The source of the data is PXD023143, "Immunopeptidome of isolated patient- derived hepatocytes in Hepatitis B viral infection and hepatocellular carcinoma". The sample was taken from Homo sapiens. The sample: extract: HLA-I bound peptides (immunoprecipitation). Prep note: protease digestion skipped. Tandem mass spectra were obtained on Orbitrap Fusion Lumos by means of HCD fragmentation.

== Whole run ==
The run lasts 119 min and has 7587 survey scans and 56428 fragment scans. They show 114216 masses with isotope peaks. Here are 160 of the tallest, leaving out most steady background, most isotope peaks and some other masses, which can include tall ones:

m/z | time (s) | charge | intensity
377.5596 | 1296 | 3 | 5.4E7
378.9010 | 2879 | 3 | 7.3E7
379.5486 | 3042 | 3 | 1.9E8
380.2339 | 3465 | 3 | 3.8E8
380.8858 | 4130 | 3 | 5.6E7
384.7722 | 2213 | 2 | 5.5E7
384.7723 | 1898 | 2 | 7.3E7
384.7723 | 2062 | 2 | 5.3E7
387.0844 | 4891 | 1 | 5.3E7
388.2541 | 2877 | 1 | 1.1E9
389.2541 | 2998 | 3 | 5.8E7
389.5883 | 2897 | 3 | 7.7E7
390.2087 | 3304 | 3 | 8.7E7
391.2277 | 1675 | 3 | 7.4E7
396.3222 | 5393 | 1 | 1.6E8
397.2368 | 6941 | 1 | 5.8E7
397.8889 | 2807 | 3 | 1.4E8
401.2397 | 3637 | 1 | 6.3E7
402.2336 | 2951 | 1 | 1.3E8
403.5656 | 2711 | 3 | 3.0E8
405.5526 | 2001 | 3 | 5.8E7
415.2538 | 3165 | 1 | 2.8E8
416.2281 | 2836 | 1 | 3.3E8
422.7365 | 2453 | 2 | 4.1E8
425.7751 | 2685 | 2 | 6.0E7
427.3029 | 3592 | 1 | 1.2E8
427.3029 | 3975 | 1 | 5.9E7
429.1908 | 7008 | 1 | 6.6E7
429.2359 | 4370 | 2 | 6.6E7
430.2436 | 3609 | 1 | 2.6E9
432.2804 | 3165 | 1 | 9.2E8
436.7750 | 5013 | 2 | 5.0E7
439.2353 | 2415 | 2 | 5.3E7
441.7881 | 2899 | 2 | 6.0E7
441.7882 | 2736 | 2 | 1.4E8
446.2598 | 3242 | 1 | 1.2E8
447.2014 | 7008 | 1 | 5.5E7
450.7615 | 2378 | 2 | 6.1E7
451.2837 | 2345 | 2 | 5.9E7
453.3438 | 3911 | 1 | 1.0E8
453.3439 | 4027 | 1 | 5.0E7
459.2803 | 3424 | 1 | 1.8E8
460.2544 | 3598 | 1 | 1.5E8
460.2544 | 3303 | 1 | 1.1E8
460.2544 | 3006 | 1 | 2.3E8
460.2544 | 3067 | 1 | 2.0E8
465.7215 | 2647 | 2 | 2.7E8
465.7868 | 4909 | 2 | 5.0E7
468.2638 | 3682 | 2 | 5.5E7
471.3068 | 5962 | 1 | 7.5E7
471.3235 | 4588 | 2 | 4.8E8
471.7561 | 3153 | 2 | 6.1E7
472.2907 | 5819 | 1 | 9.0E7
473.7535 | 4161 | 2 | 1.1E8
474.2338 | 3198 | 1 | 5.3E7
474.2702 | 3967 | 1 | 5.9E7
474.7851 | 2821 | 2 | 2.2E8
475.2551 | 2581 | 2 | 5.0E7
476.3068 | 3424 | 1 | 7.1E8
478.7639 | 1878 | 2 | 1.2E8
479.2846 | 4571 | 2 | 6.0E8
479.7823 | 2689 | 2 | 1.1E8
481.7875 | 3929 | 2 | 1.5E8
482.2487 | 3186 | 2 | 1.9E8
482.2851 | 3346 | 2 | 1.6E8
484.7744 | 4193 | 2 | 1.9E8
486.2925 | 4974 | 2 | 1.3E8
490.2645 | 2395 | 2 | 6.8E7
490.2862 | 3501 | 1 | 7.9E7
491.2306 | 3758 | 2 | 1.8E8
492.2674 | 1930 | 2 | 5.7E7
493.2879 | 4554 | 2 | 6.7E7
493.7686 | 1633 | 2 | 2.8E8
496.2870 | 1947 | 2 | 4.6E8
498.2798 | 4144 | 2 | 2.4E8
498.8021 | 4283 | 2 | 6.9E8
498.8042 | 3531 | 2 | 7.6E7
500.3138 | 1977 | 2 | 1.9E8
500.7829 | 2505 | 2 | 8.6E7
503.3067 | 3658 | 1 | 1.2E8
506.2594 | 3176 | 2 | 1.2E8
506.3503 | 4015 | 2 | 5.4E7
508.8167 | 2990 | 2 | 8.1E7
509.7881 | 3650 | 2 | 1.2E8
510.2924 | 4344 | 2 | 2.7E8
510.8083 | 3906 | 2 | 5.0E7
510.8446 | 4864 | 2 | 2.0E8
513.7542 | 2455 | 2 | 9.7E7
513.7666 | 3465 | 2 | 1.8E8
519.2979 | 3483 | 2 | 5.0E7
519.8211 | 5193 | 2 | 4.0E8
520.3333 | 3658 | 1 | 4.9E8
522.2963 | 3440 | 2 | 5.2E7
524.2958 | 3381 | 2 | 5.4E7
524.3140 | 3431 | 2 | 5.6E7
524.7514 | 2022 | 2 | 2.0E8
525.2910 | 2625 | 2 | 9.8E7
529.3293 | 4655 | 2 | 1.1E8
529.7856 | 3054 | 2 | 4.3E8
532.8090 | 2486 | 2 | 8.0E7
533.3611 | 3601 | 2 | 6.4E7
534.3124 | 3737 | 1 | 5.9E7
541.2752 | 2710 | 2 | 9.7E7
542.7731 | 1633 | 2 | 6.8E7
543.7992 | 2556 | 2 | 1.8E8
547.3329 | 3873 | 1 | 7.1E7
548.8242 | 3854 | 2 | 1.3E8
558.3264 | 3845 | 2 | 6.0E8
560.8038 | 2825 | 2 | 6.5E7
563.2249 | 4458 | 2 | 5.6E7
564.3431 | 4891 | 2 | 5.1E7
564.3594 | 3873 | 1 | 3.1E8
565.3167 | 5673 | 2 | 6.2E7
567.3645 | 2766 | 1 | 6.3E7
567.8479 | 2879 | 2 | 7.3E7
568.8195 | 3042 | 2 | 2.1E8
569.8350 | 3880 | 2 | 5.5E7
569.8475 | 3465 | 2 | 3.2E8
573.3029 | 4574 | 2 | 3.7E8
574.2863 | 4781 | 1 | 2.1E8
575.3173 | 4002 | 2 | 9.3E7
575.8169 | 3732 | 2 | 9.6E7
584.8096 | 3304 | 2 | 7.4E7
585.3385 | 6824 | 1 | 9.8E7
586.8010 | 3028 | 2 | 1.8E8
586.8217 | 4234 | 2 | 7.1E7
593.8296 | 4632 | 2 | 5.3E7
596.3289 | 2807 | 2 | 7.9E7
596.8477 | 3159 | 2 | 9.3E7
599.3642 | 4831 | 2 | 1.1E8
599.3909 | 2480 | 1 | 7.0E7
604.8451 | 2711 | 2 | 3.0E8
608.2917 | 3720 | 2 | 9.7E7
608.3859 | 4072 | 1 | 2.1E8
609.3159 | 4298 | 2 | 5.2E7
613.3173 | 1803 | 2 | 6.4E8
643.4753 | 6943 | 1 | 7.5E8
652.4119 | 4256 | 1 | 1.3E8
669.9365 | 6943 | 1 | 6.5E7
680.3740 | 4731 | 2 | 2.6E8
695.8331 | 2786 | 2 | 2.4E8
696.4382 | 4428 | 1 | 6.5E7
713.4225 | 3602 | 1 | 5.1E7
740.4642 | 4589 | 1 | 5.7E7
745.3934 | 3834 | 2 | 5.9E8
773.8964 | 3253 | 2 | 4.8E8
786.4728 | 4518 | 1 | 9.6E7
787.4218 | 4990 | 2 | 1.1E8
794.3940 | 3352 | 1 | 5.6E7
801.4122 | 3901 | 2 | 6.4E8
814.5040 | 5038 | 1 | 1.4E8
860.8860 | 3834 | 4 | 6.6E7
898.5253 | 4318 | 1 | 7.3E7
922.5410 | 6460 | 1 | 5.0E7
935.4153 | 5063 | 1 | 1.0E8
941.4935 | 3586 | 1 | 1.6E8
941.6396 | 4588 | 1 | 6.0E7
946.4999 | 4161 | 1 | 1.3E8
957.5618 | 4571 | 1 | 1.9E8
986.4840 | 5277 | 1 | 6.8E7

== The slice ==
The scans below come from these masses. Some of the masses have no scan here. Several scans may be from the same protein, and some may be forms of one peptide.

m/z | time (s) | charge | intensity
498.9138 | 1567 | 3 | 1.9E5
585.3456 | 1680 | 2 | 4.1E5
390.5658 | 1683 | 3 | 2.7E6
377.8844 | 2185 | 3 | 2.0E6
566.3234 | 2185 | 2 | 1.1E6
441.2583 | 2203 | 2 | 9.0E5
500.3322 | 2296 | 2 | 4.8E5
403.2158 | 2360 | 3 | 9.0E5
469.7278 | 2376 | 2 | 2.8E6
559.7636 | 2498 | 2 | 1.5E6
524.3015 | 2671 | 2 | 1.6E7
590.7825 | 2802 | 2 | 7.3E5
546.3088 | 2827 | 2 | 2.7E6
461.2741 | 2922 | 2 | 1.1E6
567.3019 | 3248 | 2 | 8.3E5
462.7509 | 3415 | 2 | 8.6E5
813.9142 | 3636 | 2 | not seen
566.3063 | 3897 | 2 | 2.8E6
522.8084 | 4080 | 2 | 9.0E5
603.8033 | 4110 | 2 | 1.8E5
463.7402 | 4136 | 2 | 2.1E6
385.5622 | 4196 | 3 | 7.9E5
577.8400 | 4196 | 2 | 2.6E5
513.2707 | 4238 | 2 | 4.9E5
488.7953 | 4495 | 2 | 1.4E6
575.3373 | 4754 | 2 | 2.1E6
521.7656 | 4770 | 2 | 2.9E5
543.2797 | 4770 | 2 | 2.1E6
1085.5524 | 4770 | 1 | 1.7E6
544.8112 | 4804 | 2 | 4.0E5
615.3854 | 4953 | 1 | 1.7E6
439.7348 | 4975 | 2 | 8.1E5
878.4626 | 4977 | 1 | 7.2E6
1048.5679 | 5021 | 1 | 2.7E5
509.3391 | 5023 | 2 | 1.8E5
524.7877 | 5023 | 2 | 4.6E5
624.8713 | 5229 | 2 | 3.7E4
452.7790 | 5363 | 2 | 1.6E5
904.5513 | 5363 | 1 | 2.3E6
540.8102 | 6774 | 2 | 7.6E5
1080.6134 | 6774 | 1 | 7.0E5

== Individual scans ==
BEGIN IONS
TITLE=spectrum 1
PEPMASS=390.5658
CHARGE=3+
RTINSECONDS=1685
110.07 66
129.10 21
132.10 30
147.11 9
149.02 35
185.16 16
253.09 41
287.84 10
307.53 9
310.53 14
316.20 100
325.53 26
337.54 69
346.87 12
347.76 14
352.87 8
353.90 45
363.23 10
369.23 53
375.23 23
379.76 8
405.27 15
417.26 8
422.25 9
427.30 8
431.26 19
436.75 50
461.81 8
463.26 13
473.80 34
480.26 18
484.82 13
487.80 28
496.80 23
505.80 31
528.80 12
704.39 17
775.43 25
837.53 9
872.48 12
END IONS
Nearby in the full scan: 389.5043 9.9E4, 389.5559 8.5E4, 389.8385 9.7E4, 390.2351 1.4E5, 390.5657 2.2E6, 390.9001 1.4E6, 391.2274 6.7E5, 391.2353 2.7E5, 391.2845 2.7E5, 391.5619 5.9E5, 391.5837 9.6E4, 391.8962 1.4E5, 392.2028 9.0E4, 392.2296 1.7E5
Marked peaks: y1 (132.10), b2 (253.09), b7(2+) (463.26), parent-CH4SO(3+) (369.23), imm H (110.07)
Matches: {"HDLKRKM(ox)IL": "90%"}
From: DNA replication licensing factor MCM2 (MCM2, P49736)

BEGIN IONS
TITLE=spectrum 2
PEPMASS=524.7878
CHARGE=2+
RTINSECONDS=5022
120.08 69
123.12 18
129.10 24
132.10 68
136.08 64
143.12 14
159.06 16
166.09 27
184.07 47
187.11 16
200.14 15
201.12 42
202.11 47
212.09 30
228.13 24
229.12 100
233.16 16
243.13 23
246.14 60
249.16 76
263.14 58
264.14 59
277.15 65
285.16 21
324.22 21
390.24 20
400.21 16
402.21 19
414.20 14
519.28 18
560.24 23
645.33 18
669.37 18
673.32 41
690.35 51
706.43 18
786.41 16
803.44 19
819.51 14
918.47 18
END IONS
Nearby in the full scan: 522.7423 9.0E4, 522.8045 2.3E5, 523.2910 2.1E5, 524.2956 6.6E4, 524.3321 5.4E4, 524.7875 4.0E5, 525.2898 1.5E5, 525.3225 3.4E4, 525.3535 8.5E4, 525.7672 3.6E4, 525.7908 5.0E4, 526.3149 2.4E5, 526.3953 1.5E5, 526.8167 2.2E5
Marked peaks: y1 (132.10), y2 (246.14), b2 (277.15), b3 (390.24), b4 (519.28), b6 (690.35), y2-H2O (228.13), y2-NH3 (229.12), b6-NH3 (673.32), b7-NH3 (786.41), a2 (249.16), LE internal (243.13), NGL internal (285.16), LENG internal (414.20), imm Y (136.08)
Matches: {"YLLENGLNL": "99%"}
From: Protein transport protein Sec24C (SEC24C, P53992)

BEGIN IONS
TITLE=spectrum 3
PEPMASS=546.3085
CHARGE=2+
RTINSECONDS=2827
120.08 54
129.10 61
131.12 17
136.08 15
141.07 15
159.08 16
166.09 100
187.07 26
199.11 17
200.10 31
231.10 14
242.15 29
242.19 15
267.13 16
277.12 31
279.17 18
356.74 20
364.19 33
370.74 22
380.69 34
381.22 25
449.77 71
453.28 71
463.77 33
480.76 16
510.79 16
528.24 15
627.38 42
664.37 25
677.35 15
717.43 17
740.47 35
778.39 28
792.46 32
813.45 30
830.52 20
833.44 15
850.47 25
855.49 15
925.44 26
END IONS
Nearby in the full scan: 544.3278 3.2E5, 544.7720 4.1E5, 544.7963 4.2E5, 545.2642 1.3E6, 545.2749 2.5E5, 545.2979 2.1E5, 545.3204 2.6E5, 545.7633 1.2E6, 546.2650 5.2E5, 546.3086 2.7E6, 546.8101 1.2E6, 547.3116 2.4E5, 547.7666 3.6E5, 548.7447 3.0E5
Marked peaks: y1 (166.09), y2 (279.17), y5 (664.37), y6 (792.46), y7(2+) (453.28), y8(2+) (510.79), b2 (187.07), b7 (813.45), b8(2+) (463.77), a2 (159.08), imm F (120.08)
Matches: {"ADLKKQELF": "99%"}
From: HEAT repeat-containing protein 1 (HEATR1, Q9H583)

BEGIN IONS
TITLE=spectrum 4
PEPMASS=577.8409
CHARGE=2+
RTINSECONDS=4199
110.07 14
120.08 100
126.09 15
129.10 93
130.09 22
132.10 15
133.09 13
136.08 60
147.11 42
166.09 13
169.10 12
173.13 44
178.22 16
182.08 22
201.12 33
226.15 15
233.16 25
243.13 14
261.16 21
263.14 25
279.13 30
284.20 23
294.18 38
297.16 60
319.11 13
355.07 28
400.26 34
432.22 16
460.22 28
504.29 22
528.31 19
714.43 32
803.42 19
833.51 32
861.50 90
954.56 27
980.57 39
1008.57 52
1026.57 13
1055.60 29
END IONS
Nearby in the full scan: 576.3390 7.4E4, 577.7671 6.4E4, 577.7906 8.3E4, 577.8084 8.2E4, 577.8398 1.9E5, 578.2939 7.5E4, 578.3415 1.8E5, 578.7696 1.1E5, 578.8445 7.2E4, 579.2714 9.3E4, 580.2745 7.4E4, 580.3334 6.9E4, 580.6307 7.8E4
Marked peaks: y1 (147.11), y2 (294.18), y7 (954.56), y8 (1055.60), y8(2+) (528.31), b2 (201.12), b4 (504.29), b6 (714.43), b7 (861.50), b8 (1008.57), y1-H2O (129.10), y1-NH3 (130.09), a2 (173.13), a7 (833.51), a8 (980.57), LF-CO internal (233.16), LF internal (261.16), imm F (120.08)
Matches: {"VTFRPLFFK": "99%"}
From: HEAT repeat-containing protein 1 (HEATR1, Q9H583)

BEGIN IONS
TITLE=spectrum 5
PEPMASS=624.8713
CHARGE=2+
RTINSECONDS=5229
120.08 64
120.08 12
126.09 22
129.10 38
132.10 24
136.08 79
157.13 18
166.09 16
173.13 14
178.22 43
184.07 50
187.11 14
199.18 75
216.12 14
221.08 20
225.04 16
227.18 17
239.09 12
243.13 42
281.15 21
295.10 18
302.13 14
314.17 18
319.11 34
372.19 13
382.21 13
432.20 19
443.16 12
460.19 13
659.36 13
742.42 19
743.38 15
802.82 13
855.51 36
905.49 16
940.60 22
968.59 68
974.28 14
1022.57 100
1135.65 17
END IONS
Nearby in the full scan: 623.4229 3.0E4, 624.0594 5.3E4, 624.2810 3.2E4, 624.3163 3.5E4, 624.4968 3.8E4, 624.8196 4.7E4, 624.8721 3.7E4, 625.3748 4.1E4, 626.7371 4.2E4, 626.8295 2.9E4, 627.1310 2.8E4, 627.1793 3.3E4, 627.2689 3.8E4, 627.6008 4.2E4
Marked peaks: y2 (281.15), y8 (1022.57), y9 (1135.65), b2 (227.18), b6 (742.42), b7 (855.51), b8 (968.59), a2 (199.18), a8 (940.60), imm F (120.08), imm Y (136.08)
Matches: {"IIFDRPLLYV": "90%"}
From: Dolichol kinase (DOLK, Q9UPQ8)

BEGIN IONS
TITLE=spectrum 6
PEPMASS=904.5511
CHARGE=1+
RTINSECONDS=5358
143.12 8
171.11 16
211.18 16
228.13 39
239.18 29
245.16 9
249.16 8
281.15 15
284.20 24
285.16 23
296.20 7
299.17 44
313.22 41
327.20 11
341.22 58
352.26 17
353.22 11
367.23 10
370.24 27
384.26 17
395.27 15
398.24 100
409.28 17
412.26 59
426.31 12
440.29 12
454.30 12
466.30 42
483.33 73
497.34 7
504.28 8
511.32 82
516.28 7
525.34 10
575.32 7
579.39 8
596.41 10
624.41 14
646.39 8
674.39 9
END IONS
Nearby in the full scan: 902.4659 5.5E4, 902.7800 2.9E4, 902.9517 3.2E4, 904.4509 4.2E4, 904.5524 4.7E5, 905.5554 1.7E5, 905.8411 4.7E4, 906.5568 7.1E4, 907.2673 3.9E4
Marked peaks: y2 (281.15), b2 (171.11), b3 (284.20), b4 (341.22), b5 (398.24), b6 (511.32), b7 (624.41), a2 (143.12), a4 (313.22), a5 (370.24), a6 (483.33), a7 (596.41), IGG internal (228.13), VIGG internal (327.20)
Matches: {"AVIGGLIYV": "95%"}
From: Aquaporin-9 (AQP9, O43315)

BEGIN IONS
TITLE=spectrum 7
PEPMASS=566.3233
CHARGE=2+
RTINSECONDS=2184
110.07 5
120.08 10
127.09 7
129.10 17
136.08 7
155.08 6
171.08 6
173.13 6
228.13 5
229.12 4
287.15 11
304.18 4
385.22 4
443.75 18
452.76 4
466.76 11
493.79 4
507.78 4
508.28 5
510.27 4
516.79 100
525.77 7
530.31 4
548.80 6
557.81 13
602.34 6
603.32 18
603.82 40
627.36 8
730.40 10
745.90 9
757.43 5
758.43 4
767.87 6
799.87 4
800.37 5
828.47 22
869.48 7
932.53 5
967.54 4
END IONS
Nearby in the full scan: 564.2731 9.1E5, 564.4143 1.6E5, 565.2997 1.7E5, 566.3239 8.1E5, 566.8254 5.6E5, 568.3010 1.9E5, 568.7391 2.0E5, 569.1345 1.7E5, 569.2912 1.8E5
Marked peaks: y4 (530.31), y6 (757.43), y7 (828.47), b2 (304.18), b5 (602.34), b6 (730.40), b7(2+) (443.75), b8(2+) (507.78), y2-H2O (228.13), y2-NH3 (229.12), y3-NH3 (385.22), y8-NH3 (967.54), b2-NH3 (287.15), b7-NH3 (869.48), parent-NH3(2+) (557.81), imm F (120.08)
Matches: {"FRANLQRQV": "99%"}
From: Myosin light chain kinase, smooth muscle (MYLK, Q15746)

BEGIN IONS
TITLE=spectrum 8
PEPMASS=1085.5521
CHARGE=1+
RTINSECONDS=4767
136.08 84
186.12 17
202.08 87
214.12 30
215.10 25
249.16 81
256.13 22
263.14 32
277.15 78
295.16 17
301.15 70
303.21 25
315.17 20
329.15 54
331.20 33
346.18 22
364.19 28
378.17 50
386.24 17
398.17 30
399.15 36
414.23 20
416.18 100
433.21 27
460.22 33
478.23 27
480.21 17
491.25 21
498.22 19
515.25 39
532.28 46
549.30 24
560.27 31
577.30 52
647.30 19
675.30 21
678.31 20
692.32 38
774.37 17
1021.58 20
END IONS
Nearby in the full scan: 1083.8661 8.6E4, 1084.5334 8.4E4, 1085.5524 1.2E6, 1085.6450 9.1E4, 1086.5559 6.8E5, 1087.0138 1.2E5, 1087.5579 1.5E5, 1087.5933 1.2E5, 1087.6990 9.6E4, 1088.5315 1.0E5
Marked peaks: y2 (295.16), b2 (277.15), b3 (364.19), b4 (478.23), b5 (577.30), b6 (692.32), y4-H2O (491.25), b4-H2O (460.22), b5-NH3 (560.27), b6-NH3 (675.30), b7-NH3 (774.37), a2 (249.16), a5 (549.30), SNV internal (301.15), LSN internal (315.17), NVD internal (329.15), DVY internal (378.17), LSNV internal (414.23), SNVD internal (416.18), imm Y (136.08)
Matches: {"YLSNVDVYL": "99%"}
From: NAD kinase (NADK, O95544)

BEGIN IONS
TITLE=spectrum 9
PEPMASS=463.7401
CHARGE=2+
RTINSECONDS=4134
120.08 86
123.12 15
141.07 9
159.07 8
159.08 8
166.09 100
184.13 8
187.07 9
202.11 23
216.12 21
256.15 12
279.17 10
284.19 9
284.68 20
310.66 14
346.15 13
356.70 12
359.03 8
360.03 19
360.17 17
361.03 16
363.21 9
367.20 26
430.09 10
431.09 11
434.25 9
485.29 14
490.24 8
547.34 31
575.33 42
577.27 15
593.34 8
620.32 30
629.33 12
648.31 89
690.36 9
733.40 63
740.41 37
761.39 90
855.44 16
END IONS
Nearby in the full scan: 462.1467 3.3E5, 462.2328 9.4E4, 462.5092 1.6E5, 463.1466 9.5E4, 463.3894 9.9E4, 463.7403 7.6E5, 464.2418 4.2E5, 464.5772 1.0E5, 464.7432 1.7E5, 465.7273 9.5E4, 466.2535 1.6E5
Marked peaks: y1 (166.09), y2 (279.17), y5 (593.34), y6 (740.41), y7 (855.44), b2 (187.07), b4 (490.24), b5 (577.27), b6 (648.31), b7 (761.39), y5-H2O (575.33), a2 (159.08), a6 (620.32), a7 (733.40), imm F (120.08)
Matches: {"ADFRSALF": "99%"}
From: Protein O-mannosyl-transferase TMTC3 (TMTC3, Q6ZXV5)

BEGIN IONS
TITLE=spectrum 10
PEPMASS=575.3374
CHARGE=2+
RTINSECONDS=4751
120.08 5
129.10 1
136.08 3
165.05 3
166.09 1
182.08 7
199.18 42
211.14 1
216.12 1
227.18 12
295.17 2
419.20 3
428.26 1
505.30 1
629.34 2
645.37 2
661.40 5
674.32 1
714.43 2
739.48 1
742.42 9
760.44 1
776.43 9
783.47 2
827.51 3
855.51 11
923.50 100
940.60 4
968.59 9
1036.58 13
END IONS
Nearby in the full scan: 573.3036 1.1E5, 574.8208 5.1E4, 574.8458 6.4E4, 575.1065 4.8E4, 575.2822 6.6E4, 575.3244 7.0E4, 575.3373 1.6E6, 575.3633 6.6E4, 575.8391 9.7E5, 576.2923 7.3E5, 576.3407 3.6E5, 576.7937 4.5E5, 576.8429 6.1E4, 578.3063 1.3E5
Against scan 5, this peptide measures about 99.07 Da lighter. Recurring here: that scan's b2, b6, b7 and b8. Shifted by that mass: scan 5's y2 to 182.08 (y1 here), y8 to 923.50 (y7 here), y9 to 1036.58 (y8 here).
Marked peaks: y1 (182.08), y2 (295.17), y4 (505.30), y5 (661.40), y6 (776.43), y7 (923.50), y8 (1036.58), b2 (227.18), b5 (645.37), b6 (742.42), b7 (855.51), b7(2+) (428.26), b8 (968.59), a2 (199.18), a6 (714.43), a7 (827.51), a8 (940.60), PL internal (211.14), FDR internal (419.20), imm F (120.08), imm Y (136.08)
Matches: {"IIFDRPLLY": "99%"}
From: Dolichol kinase (DOLK, Q9UPQ8)

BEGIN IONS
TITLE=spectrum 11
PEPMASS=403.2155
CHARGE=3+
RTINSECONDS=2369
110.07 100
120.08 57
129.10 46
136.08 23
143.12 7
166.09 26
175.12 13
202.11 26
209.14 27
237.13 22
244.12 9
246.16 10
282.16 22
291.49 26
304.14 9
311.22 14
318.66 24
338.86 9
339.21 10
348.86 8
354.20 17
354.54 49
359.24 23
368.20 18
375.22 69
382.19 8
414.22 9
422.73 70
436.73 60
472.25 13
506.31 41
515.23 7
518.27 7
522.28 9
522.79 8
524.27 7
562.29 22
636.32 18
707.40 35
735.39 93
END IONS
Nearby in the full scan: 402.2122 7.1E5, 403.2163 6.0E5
Marked peaks: y1 (166.09), b4 (522.28), b5 (636.32), b5(2+) (318.66), b6 (735.39), b6(2+) (368.20), b7(2+) (436.73), b8(2+) (472.25), a6 (707.40), imm H (110.07), imm F (120.08)
Matches: {"RLHDNVHAVF": "99%"}
From: Rho-related GTP-binding protein RhoD (RHOD, O00212)

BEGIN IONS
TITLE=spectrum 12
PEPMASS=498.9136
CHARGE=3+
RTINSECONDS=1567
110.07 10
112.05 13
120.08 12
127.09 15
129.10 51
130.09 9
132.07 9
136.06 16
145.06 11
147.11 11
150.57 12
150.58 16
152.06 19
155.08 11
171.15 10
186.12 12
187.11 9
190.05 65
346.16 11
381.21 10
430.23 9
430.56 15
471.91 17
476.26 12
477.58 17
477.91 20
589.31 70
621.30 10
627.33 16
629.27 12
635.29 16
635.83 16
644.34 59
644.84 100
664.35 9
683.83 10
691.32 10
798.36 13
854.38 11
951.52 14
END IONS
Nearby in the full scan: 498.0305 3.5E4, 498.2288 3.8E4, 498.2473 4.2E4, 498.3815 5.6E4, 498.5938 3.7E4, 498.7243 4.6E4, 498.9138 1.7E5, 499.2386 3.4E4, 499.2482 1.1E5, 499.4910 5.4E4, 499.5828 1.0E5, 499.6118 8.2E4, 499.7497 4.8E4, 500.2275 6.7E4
Marked peaks: y1 (147.11), y3 (381.21), y9 (951.52), y9(2+) (476.26), y11(2+) (589.31), b1 (190.05), y1-H2O (129.10), y1-NH3 (130.09), y12-H2O(2+) (644.34), y12-NH3(2+) (644.84), parent-CH4SO(3+) (477.58), KG internal (186.12), imm F (120.08), parent-CH4SO(3+) 13C (477.91)
Matches: {"(ac)-M(ox)QPEGAEKGKSFK": "90%"}
From: Aquaporin-9 (AQP9, O43315)

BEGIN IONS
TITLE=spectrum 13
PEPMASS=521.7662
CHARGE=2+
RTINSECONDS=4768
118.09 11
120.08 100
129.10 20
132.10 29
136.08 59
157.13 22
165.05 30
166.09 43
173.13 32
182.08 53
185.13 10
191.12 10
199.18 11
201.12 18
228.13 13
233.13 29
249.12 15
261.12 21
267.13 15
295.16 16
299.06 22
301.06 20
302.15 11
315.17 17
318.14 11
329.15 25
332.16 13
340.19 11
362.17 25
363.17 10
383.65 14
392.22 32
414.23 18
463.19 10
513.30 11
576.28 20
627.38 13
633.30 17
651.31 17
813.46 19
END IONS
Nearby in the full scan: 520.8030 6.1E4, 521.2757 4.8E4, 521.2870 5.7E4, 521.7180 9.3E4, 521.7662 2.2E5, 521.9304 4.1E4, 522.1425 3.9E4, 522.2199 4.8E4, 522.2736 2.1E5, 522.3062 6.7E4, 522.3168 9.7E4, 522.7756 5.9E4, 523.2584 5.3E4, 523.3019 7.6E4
Marked peaks: y1 (132.10), y2 (295.16), y3 (392.22), b6 (651.31), b3-H2O (302.15), b6-H2O (633.30), a2 (191.12), YPA internal (332.16), TYP internal (362.17), imm F (120.08), imm Y (136.08)
Matches: {"FATYPAPYL": "90%"}
From: Aquaporin-9 (AQP9, O43315) (or a close relative)

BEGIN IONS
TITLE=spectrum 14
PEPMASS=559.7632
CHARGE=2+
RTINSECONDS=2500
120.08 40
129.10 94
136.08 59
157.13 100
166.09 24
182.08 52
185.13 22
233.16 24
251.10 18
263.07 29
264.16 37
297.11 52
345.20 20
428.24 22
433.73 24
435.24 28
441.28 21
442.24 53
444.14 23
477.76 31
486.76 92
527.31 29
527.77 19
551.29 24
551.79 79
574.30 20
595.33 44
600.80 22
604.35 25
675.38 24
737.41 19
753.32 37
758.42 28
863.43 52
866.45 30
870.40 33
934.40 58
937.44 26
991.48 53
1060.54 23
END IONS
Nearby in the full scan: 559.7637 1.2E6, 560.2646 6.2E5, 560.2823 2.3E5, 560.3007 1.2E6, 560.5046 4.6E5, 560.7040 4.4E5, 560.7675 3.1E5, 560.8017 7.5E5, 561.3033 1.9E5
Marked peaks: y1 (182.08), y2 (297.11), y3 (444.14), y7 (934.40), b2 (185.13), b4 (441.28), b5 (604.35), b6 (675.38), b8 (937.44), y7-CH4SO (870.40), b7-CH4SO (758.42), a2 (157.13), parent-CH4SO(2+) (527.77), imm Y (136.08)
Matches: {"ALKQYAM(ox)DY": "99%"}
From: Interferon-induced protein with tetratricopeptide repeats 3 (IFIT3, O14879)

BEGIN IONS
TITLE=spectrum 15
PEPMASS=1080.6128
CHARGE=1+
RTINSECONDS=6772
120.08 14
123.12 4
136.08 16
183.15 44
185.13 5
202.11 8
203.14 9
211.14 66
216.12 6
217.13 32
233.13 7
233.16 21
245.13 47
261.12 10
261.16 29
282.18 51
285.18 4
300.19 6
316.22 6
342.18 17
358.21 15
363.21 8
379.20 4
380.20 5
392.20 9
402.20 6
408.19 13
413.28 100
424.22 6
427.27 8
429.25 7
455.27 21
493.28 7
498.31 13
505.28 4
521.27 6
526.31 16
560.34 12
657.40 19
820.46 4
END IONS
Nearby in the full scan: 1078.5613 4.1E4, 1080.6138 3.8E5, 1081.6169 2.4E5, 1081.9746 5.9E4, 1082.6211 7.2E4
Marked peaks: y2 (203.14), y3 (316.22), y4 (413.28), y5 (560.34), y6 (657.40), y7 (820.46), b2 (261.16), b3 (424.22), b4 (521.27), y2-H2O (185.13), a2 (233.16), a4 (493.28), PLA internal (282.18), PFP internal (342.18), FPL internal (358.21), YPF internal (408.19), FPLA internal (429.25), PFPL internal (455.27), imm F (120.08), imm Y (136.08)
Matches: {"FLYPFPLAL": "99%"}
From: Transmembrane protein 41B (TMEM41B, Q5BJD5)

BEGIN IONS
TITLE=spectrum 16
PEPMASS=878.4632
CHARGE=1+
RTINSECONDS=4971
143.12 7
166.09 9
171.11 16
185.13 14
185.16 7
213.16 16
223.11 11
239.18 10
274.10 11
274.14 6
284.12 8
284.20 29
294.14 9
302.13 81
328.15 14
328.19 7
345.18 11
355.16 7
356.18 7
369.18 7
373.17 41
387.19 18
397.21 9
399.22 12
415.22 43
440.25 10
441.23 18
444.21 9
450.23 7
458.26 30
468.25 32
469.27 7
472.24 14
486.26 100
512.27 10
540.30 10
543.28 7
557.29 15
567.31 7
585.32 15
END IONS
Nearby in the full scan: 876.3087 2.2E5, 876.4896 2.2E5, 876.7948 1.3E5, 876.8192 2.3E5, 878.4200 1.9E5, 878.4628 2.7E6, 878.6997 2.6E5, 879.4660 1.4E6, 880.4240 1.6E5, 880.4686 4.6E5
Marked peaks: y1 (166.09), y2 (223.11), y3 (294.14), b3 (302.13), b4 (415.22), b5 (486.26), b6 (585.32), b4-H2O (397.21), b5-H2O (468.25), b6-H2O (567.31), a3 (274.14), a5 (458.26), AV-CO internal (143.12), AV internal (171.11), LA internal (185.13), VL-CO internal (185.16), VL internal (213.16), VLA internal (284.20), DVL internal (328.19), DVLA internal (399.22)
Matches: {"SDVLAVAGF": "99%"}
From: Fetuin-B (FETUB, Q9UGM5)

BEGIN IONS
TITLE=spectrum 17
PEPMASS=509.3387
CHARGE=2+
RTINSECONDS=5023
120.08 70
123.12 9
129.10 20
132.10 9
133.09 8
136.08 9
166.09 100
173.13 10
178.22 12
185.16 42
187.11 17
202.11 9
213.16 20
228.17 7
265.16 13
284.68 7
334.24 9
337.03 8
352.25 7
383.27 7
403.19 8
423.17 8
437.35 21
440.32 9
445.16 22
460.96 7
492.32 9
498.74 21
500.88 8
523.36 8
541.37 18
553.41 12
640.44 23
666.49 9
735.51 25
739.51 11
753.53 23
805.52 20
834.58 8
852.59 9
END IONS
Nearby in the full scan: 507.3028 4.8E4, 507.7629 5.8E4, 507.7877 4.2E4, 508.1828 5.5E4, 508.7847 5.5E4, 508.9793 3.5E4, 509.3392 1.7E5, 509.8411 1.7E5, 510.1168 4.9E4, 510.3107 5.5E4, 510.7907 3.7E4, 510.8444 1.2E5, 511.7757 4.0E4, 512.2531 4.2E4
Marked peaks: y1 (166.09), y2 (265.16), y7 (805.52), b2 (213.16), b4 (440.32), b5 (553.41), b6 (666.49), b7 (753.53), b8 (852.59), b7-H2O (735.51), b8-H2O (834.58), a2 (185.16), SV internal (187.11), VK internal (228.17), imm F (120.08)
Matches: {"IVVKIISVF": "99%"}
From: HEAT repeat-containing protein 1 (HEATR1, Q9H583)

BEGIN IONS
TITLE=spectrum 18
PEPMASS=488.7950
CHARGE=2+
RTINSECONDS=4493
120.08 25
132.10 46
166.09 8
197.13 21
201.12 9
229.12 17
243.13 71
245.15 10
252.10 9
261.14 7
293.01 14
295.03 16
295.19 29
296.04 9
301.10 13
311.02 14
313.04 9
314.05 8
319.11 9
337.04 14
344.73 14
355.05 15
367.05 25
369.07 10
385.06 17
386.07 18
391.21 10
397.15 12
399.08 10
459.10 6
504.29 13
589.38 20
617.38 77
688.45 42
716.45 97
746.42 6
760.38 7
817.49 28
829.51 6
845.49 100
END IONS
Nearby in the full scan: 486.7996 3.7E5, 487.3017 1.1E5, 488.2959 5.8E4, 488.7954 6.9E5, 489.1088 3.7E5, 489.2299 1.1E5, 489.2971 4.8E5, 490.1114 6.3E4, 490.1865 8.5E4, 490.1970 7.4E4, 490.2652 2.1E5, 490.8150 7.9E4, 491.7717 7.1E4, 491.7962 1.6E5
Marked peaks: y1 (132.10), y2 (261.14), y7 (829.51), b3 (391.21), b4 (504.29), b5 (617.38), b6 (716.45), b7 (845.49), y2-H2O (243.13), a5 (589.38), a6 (688.45), a7 (817.49), VE-CO internal (201.12), VE internal (229.12), imm F (120.08)
Matches: {"FSRLIVEL": "98%"}
From: Sigma non-opioid intracellular receptor 1 (SIGMAR1, Q99720)

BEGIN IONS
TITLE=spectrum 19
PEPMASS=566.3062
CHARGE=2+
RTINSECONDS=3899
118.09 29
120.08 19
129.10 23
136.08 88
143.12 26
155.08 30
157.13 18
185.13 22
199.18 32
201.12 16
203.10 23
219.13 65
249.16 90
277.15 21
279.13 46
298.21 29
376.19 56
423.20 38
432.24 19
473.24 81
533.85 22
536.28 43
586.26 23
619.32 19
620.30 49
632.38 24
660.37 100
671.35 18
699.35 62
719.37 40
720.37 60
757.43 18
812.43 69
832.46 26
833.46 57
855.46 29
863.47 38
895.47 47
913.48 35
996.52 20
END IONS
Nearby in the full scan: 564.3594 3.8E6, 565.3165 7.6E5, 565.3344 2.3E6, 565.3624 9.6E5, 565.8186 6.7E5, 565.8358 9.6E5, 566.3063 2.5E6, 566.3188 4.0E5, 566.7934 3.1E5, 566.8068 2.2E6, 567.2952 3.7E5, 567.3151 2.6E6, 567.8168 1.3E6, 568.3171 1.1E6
Marked peaks: y1 (118.09), y2 (219.13), y8 (855.46), b2 (277.15), b5 (586.26), b6 (699.35), b7 (812.43), b8 (913.48), y2-H2O (201.12), b8-H2O (895.47), b9-H2O (996.52), a2 (249.16), a6 (671.35), LDGH internal (423.20), imm Y (136.08)
Matches: {"YLDGHLITTV": "99%"}
From: NAD kinase (NADK, O95544)
Probably mixed in: KVFDGIPPPY, charge 2, m/z 566.81; its peaks: y2 (279.13), y3 (376.19), y4 (473.24), b6 (660.37), b7 (757.43)

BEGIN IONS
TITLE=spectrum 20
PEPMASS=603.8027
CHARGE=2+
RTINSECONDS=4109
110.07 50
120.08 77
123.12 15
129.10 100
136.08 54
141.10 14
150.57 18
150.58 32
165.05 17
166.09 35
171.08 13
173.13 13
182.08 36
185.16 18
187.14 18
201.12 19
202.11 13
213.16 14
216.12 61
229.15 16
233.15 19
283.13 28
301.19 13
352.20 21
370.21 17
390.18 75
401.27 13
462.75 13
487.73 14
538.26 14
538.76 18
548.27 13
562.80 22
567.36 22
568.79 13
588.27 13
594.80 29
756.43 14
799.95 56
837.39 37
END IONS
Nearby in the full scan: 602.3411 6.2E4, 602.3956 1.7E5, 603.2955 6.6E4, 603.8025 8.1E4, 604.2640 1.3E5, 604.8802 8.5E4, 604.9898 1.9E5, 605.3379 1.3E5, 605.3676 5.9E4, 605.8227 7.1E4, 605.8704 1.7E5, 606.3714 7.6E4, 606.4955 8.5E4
Marked peaks: y2 (233.15), y3 (370.21), b6 (837.39), b7(2+) (487.73), b8(2+) (538.26), y3-H2O (352.20), parent-H2O(2+) (594.80), imm H (110.07), imm F (120.08)
Matches: {"KM(ox)DWIFHTI": "90%"}
From: Phosphatidylinositol 4,5-bisphosphate 3-kinase catalytic subunit alpha isoform (PIK3CA, P42336)

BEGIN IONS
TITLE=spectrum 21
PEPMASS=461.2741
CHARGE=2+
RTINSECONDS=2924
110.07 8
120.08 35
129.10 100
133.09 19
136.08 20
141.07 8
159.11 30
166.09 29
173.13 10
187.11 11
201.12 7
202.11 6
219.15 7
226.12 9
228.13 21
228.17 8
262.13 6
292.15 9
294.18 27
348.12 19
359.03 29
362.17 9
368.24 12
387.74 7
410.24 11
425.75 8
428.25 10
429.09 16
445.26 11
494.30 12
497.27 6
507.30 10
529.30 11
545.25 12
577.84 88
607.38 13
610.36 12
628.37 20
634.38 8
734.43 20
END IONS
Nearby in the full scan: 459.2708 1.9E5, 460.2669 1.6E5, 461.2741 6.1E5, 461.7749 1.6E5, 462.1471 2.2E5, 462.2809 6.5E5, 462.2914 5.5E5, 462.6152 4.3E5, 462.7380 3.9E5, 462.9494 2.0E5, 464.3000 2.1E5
Marked peaks: y1 (166.09), y2 (294.18), y4 (494.30), y5 (607.38), y6(2+) (368.24), y7(2+) (425.75), b4 (428.25), b5 (529.30), b6 (628.37), b4-H2O (410.24), b6-H2O (610.36), imm F (120.08)
Matches: {"ADKLTVKF": "99%"}
From: HEAT repeat-containing protein 1 (HEATR1, Q9H583)

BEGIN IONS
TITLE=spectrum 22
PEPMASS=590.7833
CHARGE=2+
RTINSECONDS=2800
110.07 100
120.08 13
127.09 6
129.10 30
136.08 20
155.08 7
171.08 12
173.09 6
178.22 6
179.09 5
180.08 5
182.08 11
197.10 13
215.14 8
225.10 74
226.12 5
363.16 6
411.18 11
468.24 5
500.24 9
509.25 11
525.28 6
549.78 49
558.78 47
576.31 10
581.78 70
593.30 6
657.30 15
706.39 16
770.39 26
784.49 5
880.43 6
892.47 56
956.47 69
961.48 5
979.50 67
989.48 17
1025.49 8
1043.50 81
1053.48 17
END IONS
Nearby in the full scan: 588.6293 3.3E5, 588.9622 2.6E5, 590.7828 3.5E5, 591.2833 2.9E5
Marked peaks: y1 (182.08), y5 (657.30), y6 (770.39), y7 (956.47), y8 (1043.50), b2 (225.10), b3 (411.18), b8(2+) (500.24), y5-CH4SO (593.30), y6-CH4SO (706.39), y7-CH4SO (892.47), y8-CH4SO (979.50), y8-H2O (1025.49), a2 (197.10), parent-CH4SO(2+) (558.78), parent-H2O(2+) (581.78), LT internal (215.14), imm H (110.07), imm Y (136.08)
Matches: {"HSWLTRAM(ox)Y": "99%"}
From: Proteasome subunit beta type-4 (PSMB4, P28070)

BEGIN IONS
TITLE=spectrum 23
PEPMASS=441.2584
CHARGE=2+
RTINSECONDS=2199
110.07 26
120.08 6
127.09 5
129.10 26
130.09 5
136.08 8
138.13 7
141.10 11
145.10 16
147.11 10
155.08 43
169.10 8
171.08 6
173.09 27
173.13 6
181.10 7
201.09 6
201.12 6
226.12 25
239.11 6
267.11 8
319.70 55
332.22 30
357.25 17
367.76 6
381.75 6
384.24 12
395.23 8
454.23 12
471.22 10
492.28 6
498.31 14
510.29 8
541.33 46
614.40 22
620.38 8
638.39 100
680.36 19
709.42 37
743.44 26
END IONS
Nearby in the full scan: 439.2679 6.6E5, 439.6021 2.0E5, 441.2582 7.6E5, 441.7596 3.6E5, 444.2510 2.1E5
Marked peaks: y1 (147.11), y3 (357.25), y5 (541.33), y6 (638.39), y6(2+) (319.70), y7 (709.42), b2 (173.09), y1-H2O (129.10), y1-NH3 (130.09), y6-H2O (620.38), b2-H2O (155.08), b3-H2O (226.12), a2 (145.10), AP-CO internal (141.10), AP internal (169.10), PSPL internal (395.23), PPSPL internal (492.28)
Matches: {"ATAPPSPLK": "99%"}
From: Ras-responsive element-binding protein 1 (RREB1, Q92766)

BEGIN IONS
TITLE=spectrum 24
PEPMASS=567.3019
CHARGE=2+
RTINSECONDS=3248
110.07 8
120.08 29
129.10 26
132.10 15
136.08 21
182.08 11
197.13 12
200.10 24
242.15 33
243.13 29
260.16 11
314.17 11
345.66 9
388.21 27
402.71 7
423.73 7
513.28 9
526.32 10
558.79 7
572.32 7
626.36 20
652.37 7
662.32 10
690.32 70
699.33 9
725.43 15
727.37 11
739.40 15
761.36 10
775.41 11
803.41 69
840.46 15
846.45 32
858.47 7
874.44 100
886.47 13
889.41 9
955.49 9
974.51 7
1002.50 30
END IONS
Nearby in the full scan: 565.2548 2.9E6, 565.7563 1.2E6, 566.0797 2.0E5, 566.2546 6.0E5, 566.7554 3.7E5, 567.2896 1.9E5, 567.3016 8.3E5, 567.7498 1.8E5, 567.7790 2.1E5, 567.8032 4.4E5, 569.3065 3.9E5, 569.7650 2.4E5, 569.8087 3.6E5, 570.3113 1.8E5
Marked peaks: y1 (132.10), y2 (260.16), y7 (858.47), b5 (690.32), b5(2+) (345.66), b6 (803.41), b7 (874.44), b8 (1002.50), y2-H2O (242.15), y2-NH3 (243.13), y3-NH3 (314.17), y7-H2O (840.46), a5 (662.32), a6 (775.41), a7 (846.45), a8 (974.51), parent-NH3(2+) (558.79), AQ internal (200.10), imm F (120.08)
Matches: {"FQREEIAQL": "99%"}
From: Sigma non-opioid intracellular receptor 1 (SIGMAR1, Q99720)

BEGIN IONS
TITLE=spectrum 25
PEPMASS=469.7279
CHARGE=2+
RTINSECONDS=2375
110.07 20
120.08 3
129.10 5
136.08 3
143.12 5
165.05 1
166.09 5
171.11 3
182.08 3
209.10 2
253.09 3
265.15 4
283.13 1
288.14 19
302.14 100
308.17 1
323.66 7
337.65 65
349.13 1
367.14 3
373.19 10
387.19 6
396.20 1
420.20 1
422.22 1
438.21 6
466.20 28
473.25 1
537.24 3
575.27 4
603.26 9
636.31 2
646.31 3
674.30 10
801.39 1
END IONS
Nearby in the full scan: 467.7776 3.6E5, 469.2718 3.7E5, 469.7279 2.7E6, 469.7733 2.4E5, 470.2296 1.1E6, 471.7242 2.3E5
Against scan 11, this peptide measures about 269.18 Da lighter. Shared peaks include scan 11's y1. Moved by the same mass, divided by the ion's charge: scan 11's b4 to 253.09 (b2 here), b5 to 367.14 (b3 here), b6 to 466.20 (b4 here), b7(2+) to 302.14 (b5(2+) here), b8(2+) to 337.65 (b6(2+) here).
Marked peaks: y1 (166.09), y2 (265.15), y4 (473.25), y7 (801.39), b2 (253.09), b3 (367.14), b4 (466.20), b5 (603.26), b5(2+) (302.14), b6 (674.30), b6(2+) (337.65), b7(2+) (387.19), b3-H2O (349.13), a4 (438.21), a5 (575.27), a6 (646.31), AV-CO internal (143.12), AV internal (171.11), HA internal (209.10), VHA internal (308.17), NVHA internal (422.22), imm H (110.07), imm F (120.08)
Matches: {"HDNVHAVF": "99%"}
From: Rho-related GTP-binding protein RhoD (RHOD, O00212)

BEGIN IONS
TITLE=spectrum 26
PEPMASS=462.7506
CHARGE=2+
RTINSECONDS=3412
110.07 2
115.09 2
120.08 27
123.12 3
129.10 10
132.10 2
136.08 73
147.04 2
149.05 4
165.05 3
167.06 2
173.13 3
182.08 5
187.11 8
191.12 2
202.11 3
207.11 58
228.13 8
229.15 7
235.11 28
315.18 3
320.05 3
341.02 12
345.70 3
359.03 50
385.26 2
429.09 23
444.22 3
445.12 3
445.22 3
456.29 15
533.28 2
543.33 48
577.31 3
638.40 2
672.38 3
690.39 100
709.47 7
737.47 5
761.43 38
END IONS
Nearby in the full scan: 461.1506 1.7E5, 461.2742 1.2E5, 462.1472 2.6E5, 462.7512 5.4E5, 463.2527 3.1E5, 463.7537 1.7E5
Marked peaks: y1 (132.10), y2 (229.15), y3 (385.26), y4 (456.29), y5 (543.33), y6 (690.39), y6(2+) (345.70), y7 (761.43), b2 (235.11), y6-H2O (672.38), a2 (207.11), SAR internal (315.18), imm F (120.08), imm Y (136.08)
Matches: {"YAFSARPL": "99%"}
From: Glutathione peroxidase 1 (GPX1, P07203)

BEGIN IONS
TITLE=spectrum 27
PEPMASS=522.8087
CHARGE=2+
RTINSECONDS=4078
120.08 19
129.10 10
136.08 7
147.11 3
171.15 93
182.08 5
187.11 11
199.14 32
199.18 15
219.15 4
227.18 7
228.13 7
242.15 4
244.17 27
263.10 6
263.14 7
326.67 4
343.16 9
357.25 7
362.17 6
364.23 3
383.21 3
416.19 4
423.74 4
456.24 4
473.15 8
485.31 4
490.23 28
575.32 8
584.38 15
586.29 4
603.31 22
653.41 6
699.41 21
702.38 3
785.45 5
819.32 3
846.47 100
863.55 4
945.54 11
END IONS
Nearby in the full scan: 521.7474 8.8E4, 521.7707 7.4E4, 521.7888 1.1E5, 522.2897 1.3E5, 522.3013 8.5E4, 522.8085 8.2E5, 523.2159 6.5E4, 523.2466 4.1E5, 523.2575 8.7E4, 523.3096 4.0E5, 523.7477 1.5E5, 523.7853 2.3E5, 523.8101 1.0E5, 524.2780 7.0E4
Marked peaks: y1 (147.11), y2 (244.17), y3 (357.25), y4 (485.31), y5 (584.38), y6 (699.41), y7 (846.47), y7(2+) (423.74), y8 (945.54), b2 (199.14), y1-H2O (129.10), a2 (171.15), VQ internal (228.13), QI internal (242.15), FD internal (263.10), DVQ internal (343.16), VFD internal (362.17), DVQI internal (456.24), FDVQ internal (490.23), imm F (120.08)
Matches: {"VVFDVQIPK": "99%"}
From: Inter-alpha-trypsin inhibitor heavy chain H2 (ITIH2, P19823)

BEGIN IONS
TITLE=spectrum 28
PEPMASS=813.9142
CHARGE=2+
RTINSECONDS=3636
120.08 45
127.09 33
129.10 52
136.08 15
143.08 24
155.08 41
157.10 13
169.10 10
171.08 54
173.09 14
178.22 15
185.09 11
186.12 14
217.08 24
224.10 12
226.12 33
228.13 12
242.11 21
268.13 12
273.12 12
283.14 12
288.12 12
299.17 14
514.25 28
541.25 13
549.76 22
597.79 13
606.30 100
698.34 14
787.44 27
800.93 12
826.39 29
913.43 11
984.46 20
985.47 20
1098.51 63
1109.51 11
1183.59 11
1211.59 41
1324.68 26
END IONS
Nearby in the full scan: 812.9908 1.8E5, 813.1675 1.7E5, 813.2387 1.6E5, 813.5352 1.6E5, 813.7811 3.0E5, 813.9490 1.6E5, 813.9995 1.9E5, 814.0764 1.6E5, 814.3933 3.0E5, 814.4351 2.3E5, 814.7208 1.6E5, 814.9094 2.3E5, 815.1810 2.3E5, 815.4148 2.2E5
Marked peaks: nothing assigned
Matches: unassigned

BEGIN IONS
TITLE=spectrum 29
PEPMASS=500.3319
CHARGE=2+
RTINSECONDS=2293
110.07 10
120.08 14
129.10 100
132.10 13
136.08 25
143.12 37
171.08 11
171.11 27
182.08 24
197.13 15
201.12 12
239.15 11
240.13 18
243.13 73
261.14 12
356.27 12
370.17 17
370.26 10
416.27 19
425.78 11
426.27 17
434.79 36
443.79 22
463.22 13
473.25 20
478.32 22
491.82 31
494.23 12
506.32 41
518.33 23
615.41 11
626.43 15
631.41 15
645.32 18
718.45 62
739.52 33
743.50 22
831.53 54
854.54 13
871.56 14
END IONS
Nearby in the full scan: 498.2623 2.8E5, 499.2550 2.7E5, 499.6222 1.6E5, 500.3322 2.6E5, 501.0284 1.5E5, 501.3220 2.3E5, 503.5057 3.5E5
Marked peaks: y1 (132.10), y2 (261.14), y5 (615.41), y6 (743.50), y7 (871.56), b5 (626.43), b6 (739.52), b6(2+) (370.26), b7(2+) (434.79), y2-H2O (243.13), y7-NH3 (854.54), b2-H2O (239.15), b2-NH3 (240.13), b7-H2O(2+) (425.78), b7-NH3(2+) (426.27), parent-NH3(2+) (491.82)
Matches: {"KQKKLIEL": "99%"}
From: Glucosidase 2 subunit beta (PRKCSH, P14314)

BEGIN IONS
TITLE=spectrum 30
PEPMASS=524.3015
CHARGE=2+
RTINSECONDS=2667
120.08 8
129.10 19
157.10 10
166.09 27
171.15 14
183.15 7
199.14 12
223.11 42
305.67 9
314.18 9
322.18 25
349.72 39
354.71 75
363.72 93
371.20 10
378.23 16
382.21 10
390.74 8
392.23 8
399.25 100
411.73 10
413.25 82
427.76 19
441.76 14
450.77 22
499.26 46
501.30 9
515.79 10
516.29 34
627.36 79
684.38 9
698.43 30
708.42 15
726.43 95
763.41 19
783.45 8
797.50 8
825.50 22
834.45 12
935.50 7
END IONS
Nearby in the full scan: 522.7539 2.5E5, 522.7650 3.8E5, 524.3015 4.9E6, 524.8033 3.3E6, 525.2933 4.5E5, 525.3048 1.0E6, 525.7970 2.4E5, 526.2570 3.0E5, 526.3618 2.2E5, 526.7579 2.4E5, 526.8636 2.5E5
Marked peaks: y1 (166.09), y2 (223.11), y3 (322.18), b3 (371.20), b4 (499.26), b5 (627.36), b5(2+) (314.18), b6 (726.43), b6(2+) (363.72), b7 (825.50), b7(2+) (413.25), b8(2+) (441.76), b5-NH3(2+) (305.67), b6-H2O (708.42), b6-H2O(2+) (354.71), a6 (698.43), a7 (797.50), parent-NH3(2+) (515.79), VG-CO internal (129.10), VG internal (157.10), VV-CO internal (171.15), VV internal (199.14), imm F (120.08)
Matches: {"RDVQKVVGF": "99%"}
From: Protein transport protein Sec24C (SEC24C, P53992)

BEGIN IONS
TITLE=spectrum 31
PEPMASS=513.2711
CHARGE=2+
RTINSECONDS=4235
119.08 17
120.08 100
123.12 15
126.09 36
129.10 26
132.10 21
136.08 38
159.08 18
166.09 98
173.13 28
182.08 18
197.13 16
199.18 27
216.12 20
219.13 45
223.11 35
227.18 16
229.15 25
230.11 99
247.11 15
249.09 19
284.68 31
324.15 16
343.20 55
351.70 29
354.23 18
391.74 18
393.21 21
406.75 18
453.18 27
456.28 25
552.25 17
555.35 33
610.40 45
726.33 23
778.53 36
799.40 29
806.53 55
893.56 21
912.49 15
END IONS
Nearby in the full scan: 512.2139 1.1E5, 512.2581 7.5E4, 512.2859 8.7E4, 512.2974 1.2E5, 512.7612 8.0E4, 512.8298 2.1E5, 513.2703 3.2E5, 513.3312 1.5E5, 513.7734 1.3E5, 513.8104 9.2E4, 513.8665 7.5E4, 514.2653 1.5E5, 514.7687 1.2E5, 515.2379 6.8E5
Marked peaks: y1 (166.09), y2 (223.11), y3 (324.15), b2 (230.11), b3 (343.20), b4 (456.28), b5 (555.35), y4-H2O (453.18), y5-H2O (552.25), imm F (120.08)
Matches: {"TQIIVM(ox)TGF": "99%"}
From: ATP-binding cassette sub-family A member 6 (ABCA6, Q8N139)

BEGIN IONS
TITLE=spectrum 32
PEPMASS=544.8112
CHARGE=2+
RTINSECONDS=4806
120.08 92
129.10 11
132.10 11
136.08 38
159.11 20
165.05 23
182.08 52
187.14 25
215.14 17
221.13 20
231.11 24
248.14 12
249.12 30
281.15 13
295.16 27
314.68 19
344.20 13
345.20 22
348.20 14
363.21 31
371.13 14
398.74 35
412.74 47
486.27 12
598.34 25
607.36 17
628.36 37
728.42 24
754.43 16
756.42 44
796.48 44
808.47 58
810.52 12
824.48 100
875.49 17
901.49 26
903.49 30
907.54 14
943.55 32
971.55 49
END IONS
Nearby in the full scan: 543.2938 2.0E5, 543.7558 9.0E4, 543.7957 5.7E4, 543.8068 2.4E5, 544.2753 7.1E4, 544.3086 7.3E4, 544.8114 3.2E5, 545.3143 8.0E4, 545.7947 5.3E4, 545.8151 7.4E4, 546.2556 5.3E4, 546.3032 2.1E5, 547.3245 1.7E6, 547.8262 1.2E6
Marked peaks: y1 (182.08), y2 (281.15), b5 (598.34), b6(2+) (348.20), b7 (808.47), b8 (907.54), imm F (120.08), imm Y (136.08)
Matches: {"LLHFSPLVY": "99%"}
From: ATP-binding cassette sub-family A member 6 (ABCA6, Q8N139)

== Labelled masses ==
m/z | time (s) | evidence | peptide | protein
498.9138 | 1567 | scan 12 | (ac)-M(ox)QPEGAEKGKSFK | AQP9
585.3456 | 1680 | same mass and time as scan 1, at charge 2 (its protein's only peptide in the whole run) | HDLKRKM(ox)IL | MCM2 (rests on one peptide)
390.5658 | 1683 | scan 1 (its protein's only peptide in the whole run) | HDLKRKM(ox)IL | MCM2 (rests on one peptide)
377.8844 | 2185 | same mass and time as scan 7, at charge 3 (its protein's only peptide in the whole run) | FRANLQRQV | MYLK (rests on one peptide)
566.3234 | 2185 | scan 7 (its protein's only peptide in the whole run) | FRANLQRQV | MYLK (rests on one peptide)
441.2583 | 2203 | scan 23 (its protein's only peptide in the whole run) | ATAPPSPLK | RREB1 (rests on one peptide)
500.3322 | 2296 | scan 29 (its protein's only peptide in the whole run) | KQKKLIEL | PRKCSH (rests on one peptide)
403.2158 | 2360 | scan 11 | RLHDNVHAVF | RHOD
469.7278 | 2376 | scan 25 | HDNVHAVF | RHOD
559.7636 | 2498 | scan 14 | ALKQYAM(ox)DY | IFIT3
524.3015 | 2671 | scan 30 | RDVQKVVGF | SEC24C
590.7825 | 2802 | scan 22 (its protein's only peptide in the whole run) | HSWLTRAM(ox)Y | PSMB4 (rests on one peptide)
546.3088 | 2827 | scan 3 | ADLKKQELF | HEATR1
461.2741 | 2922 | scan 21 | ADKLTVKF | HEATR1
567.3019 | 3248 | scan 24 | FQREEIAQL | SIGMAR1
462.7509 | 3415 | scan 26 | YAFSARPL | GPX1
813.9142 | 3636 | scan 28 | unlabelled | -
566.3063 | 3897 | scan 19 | YLDGHLITTV | NADK
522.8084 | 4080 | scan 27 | VVFDVQIPK | ITIH2
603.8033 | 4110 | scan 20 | KM(ox)DWIFHTI | PIK3CA
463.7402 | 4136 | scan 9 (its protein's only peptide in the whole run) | ADFRSALF | TMTC3 (rests on one peptide)
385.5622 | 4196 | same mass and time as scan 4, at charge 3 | VTFRPLFFK | HEATR1
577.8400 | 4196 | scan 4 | VTFRPLFFK | HEATR1
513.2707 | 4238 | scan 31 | TQIIVM(ox)TGF | ABCA6
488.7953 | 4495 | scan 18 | FSRLIVEL | SIGMAR1
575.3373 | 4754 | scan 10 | IIFDRPLLY | DOLK
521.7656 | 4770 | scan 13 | FATYPAPYL | AQP9 (or a close relative)
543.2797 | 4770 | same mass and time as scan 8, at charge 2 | YLSNVDVYL | NADK
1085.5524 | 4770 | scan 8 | YLSNVDVYL | NADK
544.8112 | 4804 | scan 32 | LLHFSPLVY | ABCA6
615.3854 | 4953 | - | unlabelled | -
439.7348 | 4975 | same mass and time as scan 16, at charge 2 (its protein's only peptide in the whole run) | SDVLAVAGF | FETUB (rests on one peptide)
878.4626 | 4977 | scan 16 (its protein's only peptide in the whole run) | SDVLAVAGF | FETUB (rests on one peptide)
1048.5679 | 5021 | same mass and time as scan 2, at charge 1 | YLLENGLNL | SEC24C
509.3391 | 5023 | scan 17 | IVVKIISVF | HEATR1
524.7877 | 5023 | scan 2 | YLLENGLNL | SEC24C
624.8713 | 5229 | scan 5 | IIFDRPLLYV | DOLK
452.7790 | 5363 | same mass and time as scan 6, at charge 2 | AVIGGLIYV | AQP9
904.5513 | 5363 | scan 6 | AVIGGLIYV | AQP9
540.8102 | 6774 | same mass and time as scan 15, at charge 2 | FLYPFPLAL | TMEM41B
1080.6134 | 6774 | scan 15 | FLYPFPLAL | TMEM41B

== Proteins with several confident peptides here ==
- Scans 2 and 30: 2 peptides of Protein transport protein Sec24C (SEC24C, P53992). These scans cover residues 741-749 and 981-989 of its 1094 residues.
- Scans 3, 4, 17 and 21: 4 peptides of HEAT repeat-containing protein 1 (HEATR1, Q9H583). These scans cover residues 452-460, 1375-1383, 1569-1576 and 1910-1918 of its 2144 residues.
- Scans 5 and 10: 2 peptides of Dolichol kinase (DOLK, Q9UPQ8). These scans cover residues 352-361 of its 538 residues.
- Scans 6, 12 and 13: 3 peptides of Aquaporin-9 (AQP9, O43315). These scans cover residues 1-13, 148-156 and 255-263 of its 295 residues. 1 of the peptides could also come from a close relative.
- Scans 8 and 19: 2 peptides of NAD kinase (NADK, O95544). These scans cover residues 295-311 of its 446 residues.
- Scans 11 and 25: 2 peptides of Rho-related GTP-binding protein RhoD (RHOD, O00212). These scans cover residues 174-183 of its 210 residues.
- Scans 18 and 24: 2 peptides of Sigma non-opioid intracellular receptor 1 (SIGMAR1, Q99720). These scans cover residues 37-45 and 58-65 of its 223 residues.
- Scans 31 and 32: 2 peptides of ATP-binding cassette sub-family A member 6 (ABCA6, Q8N139). These scans cover residues 228-236 and 289-297 of its 1617 residues.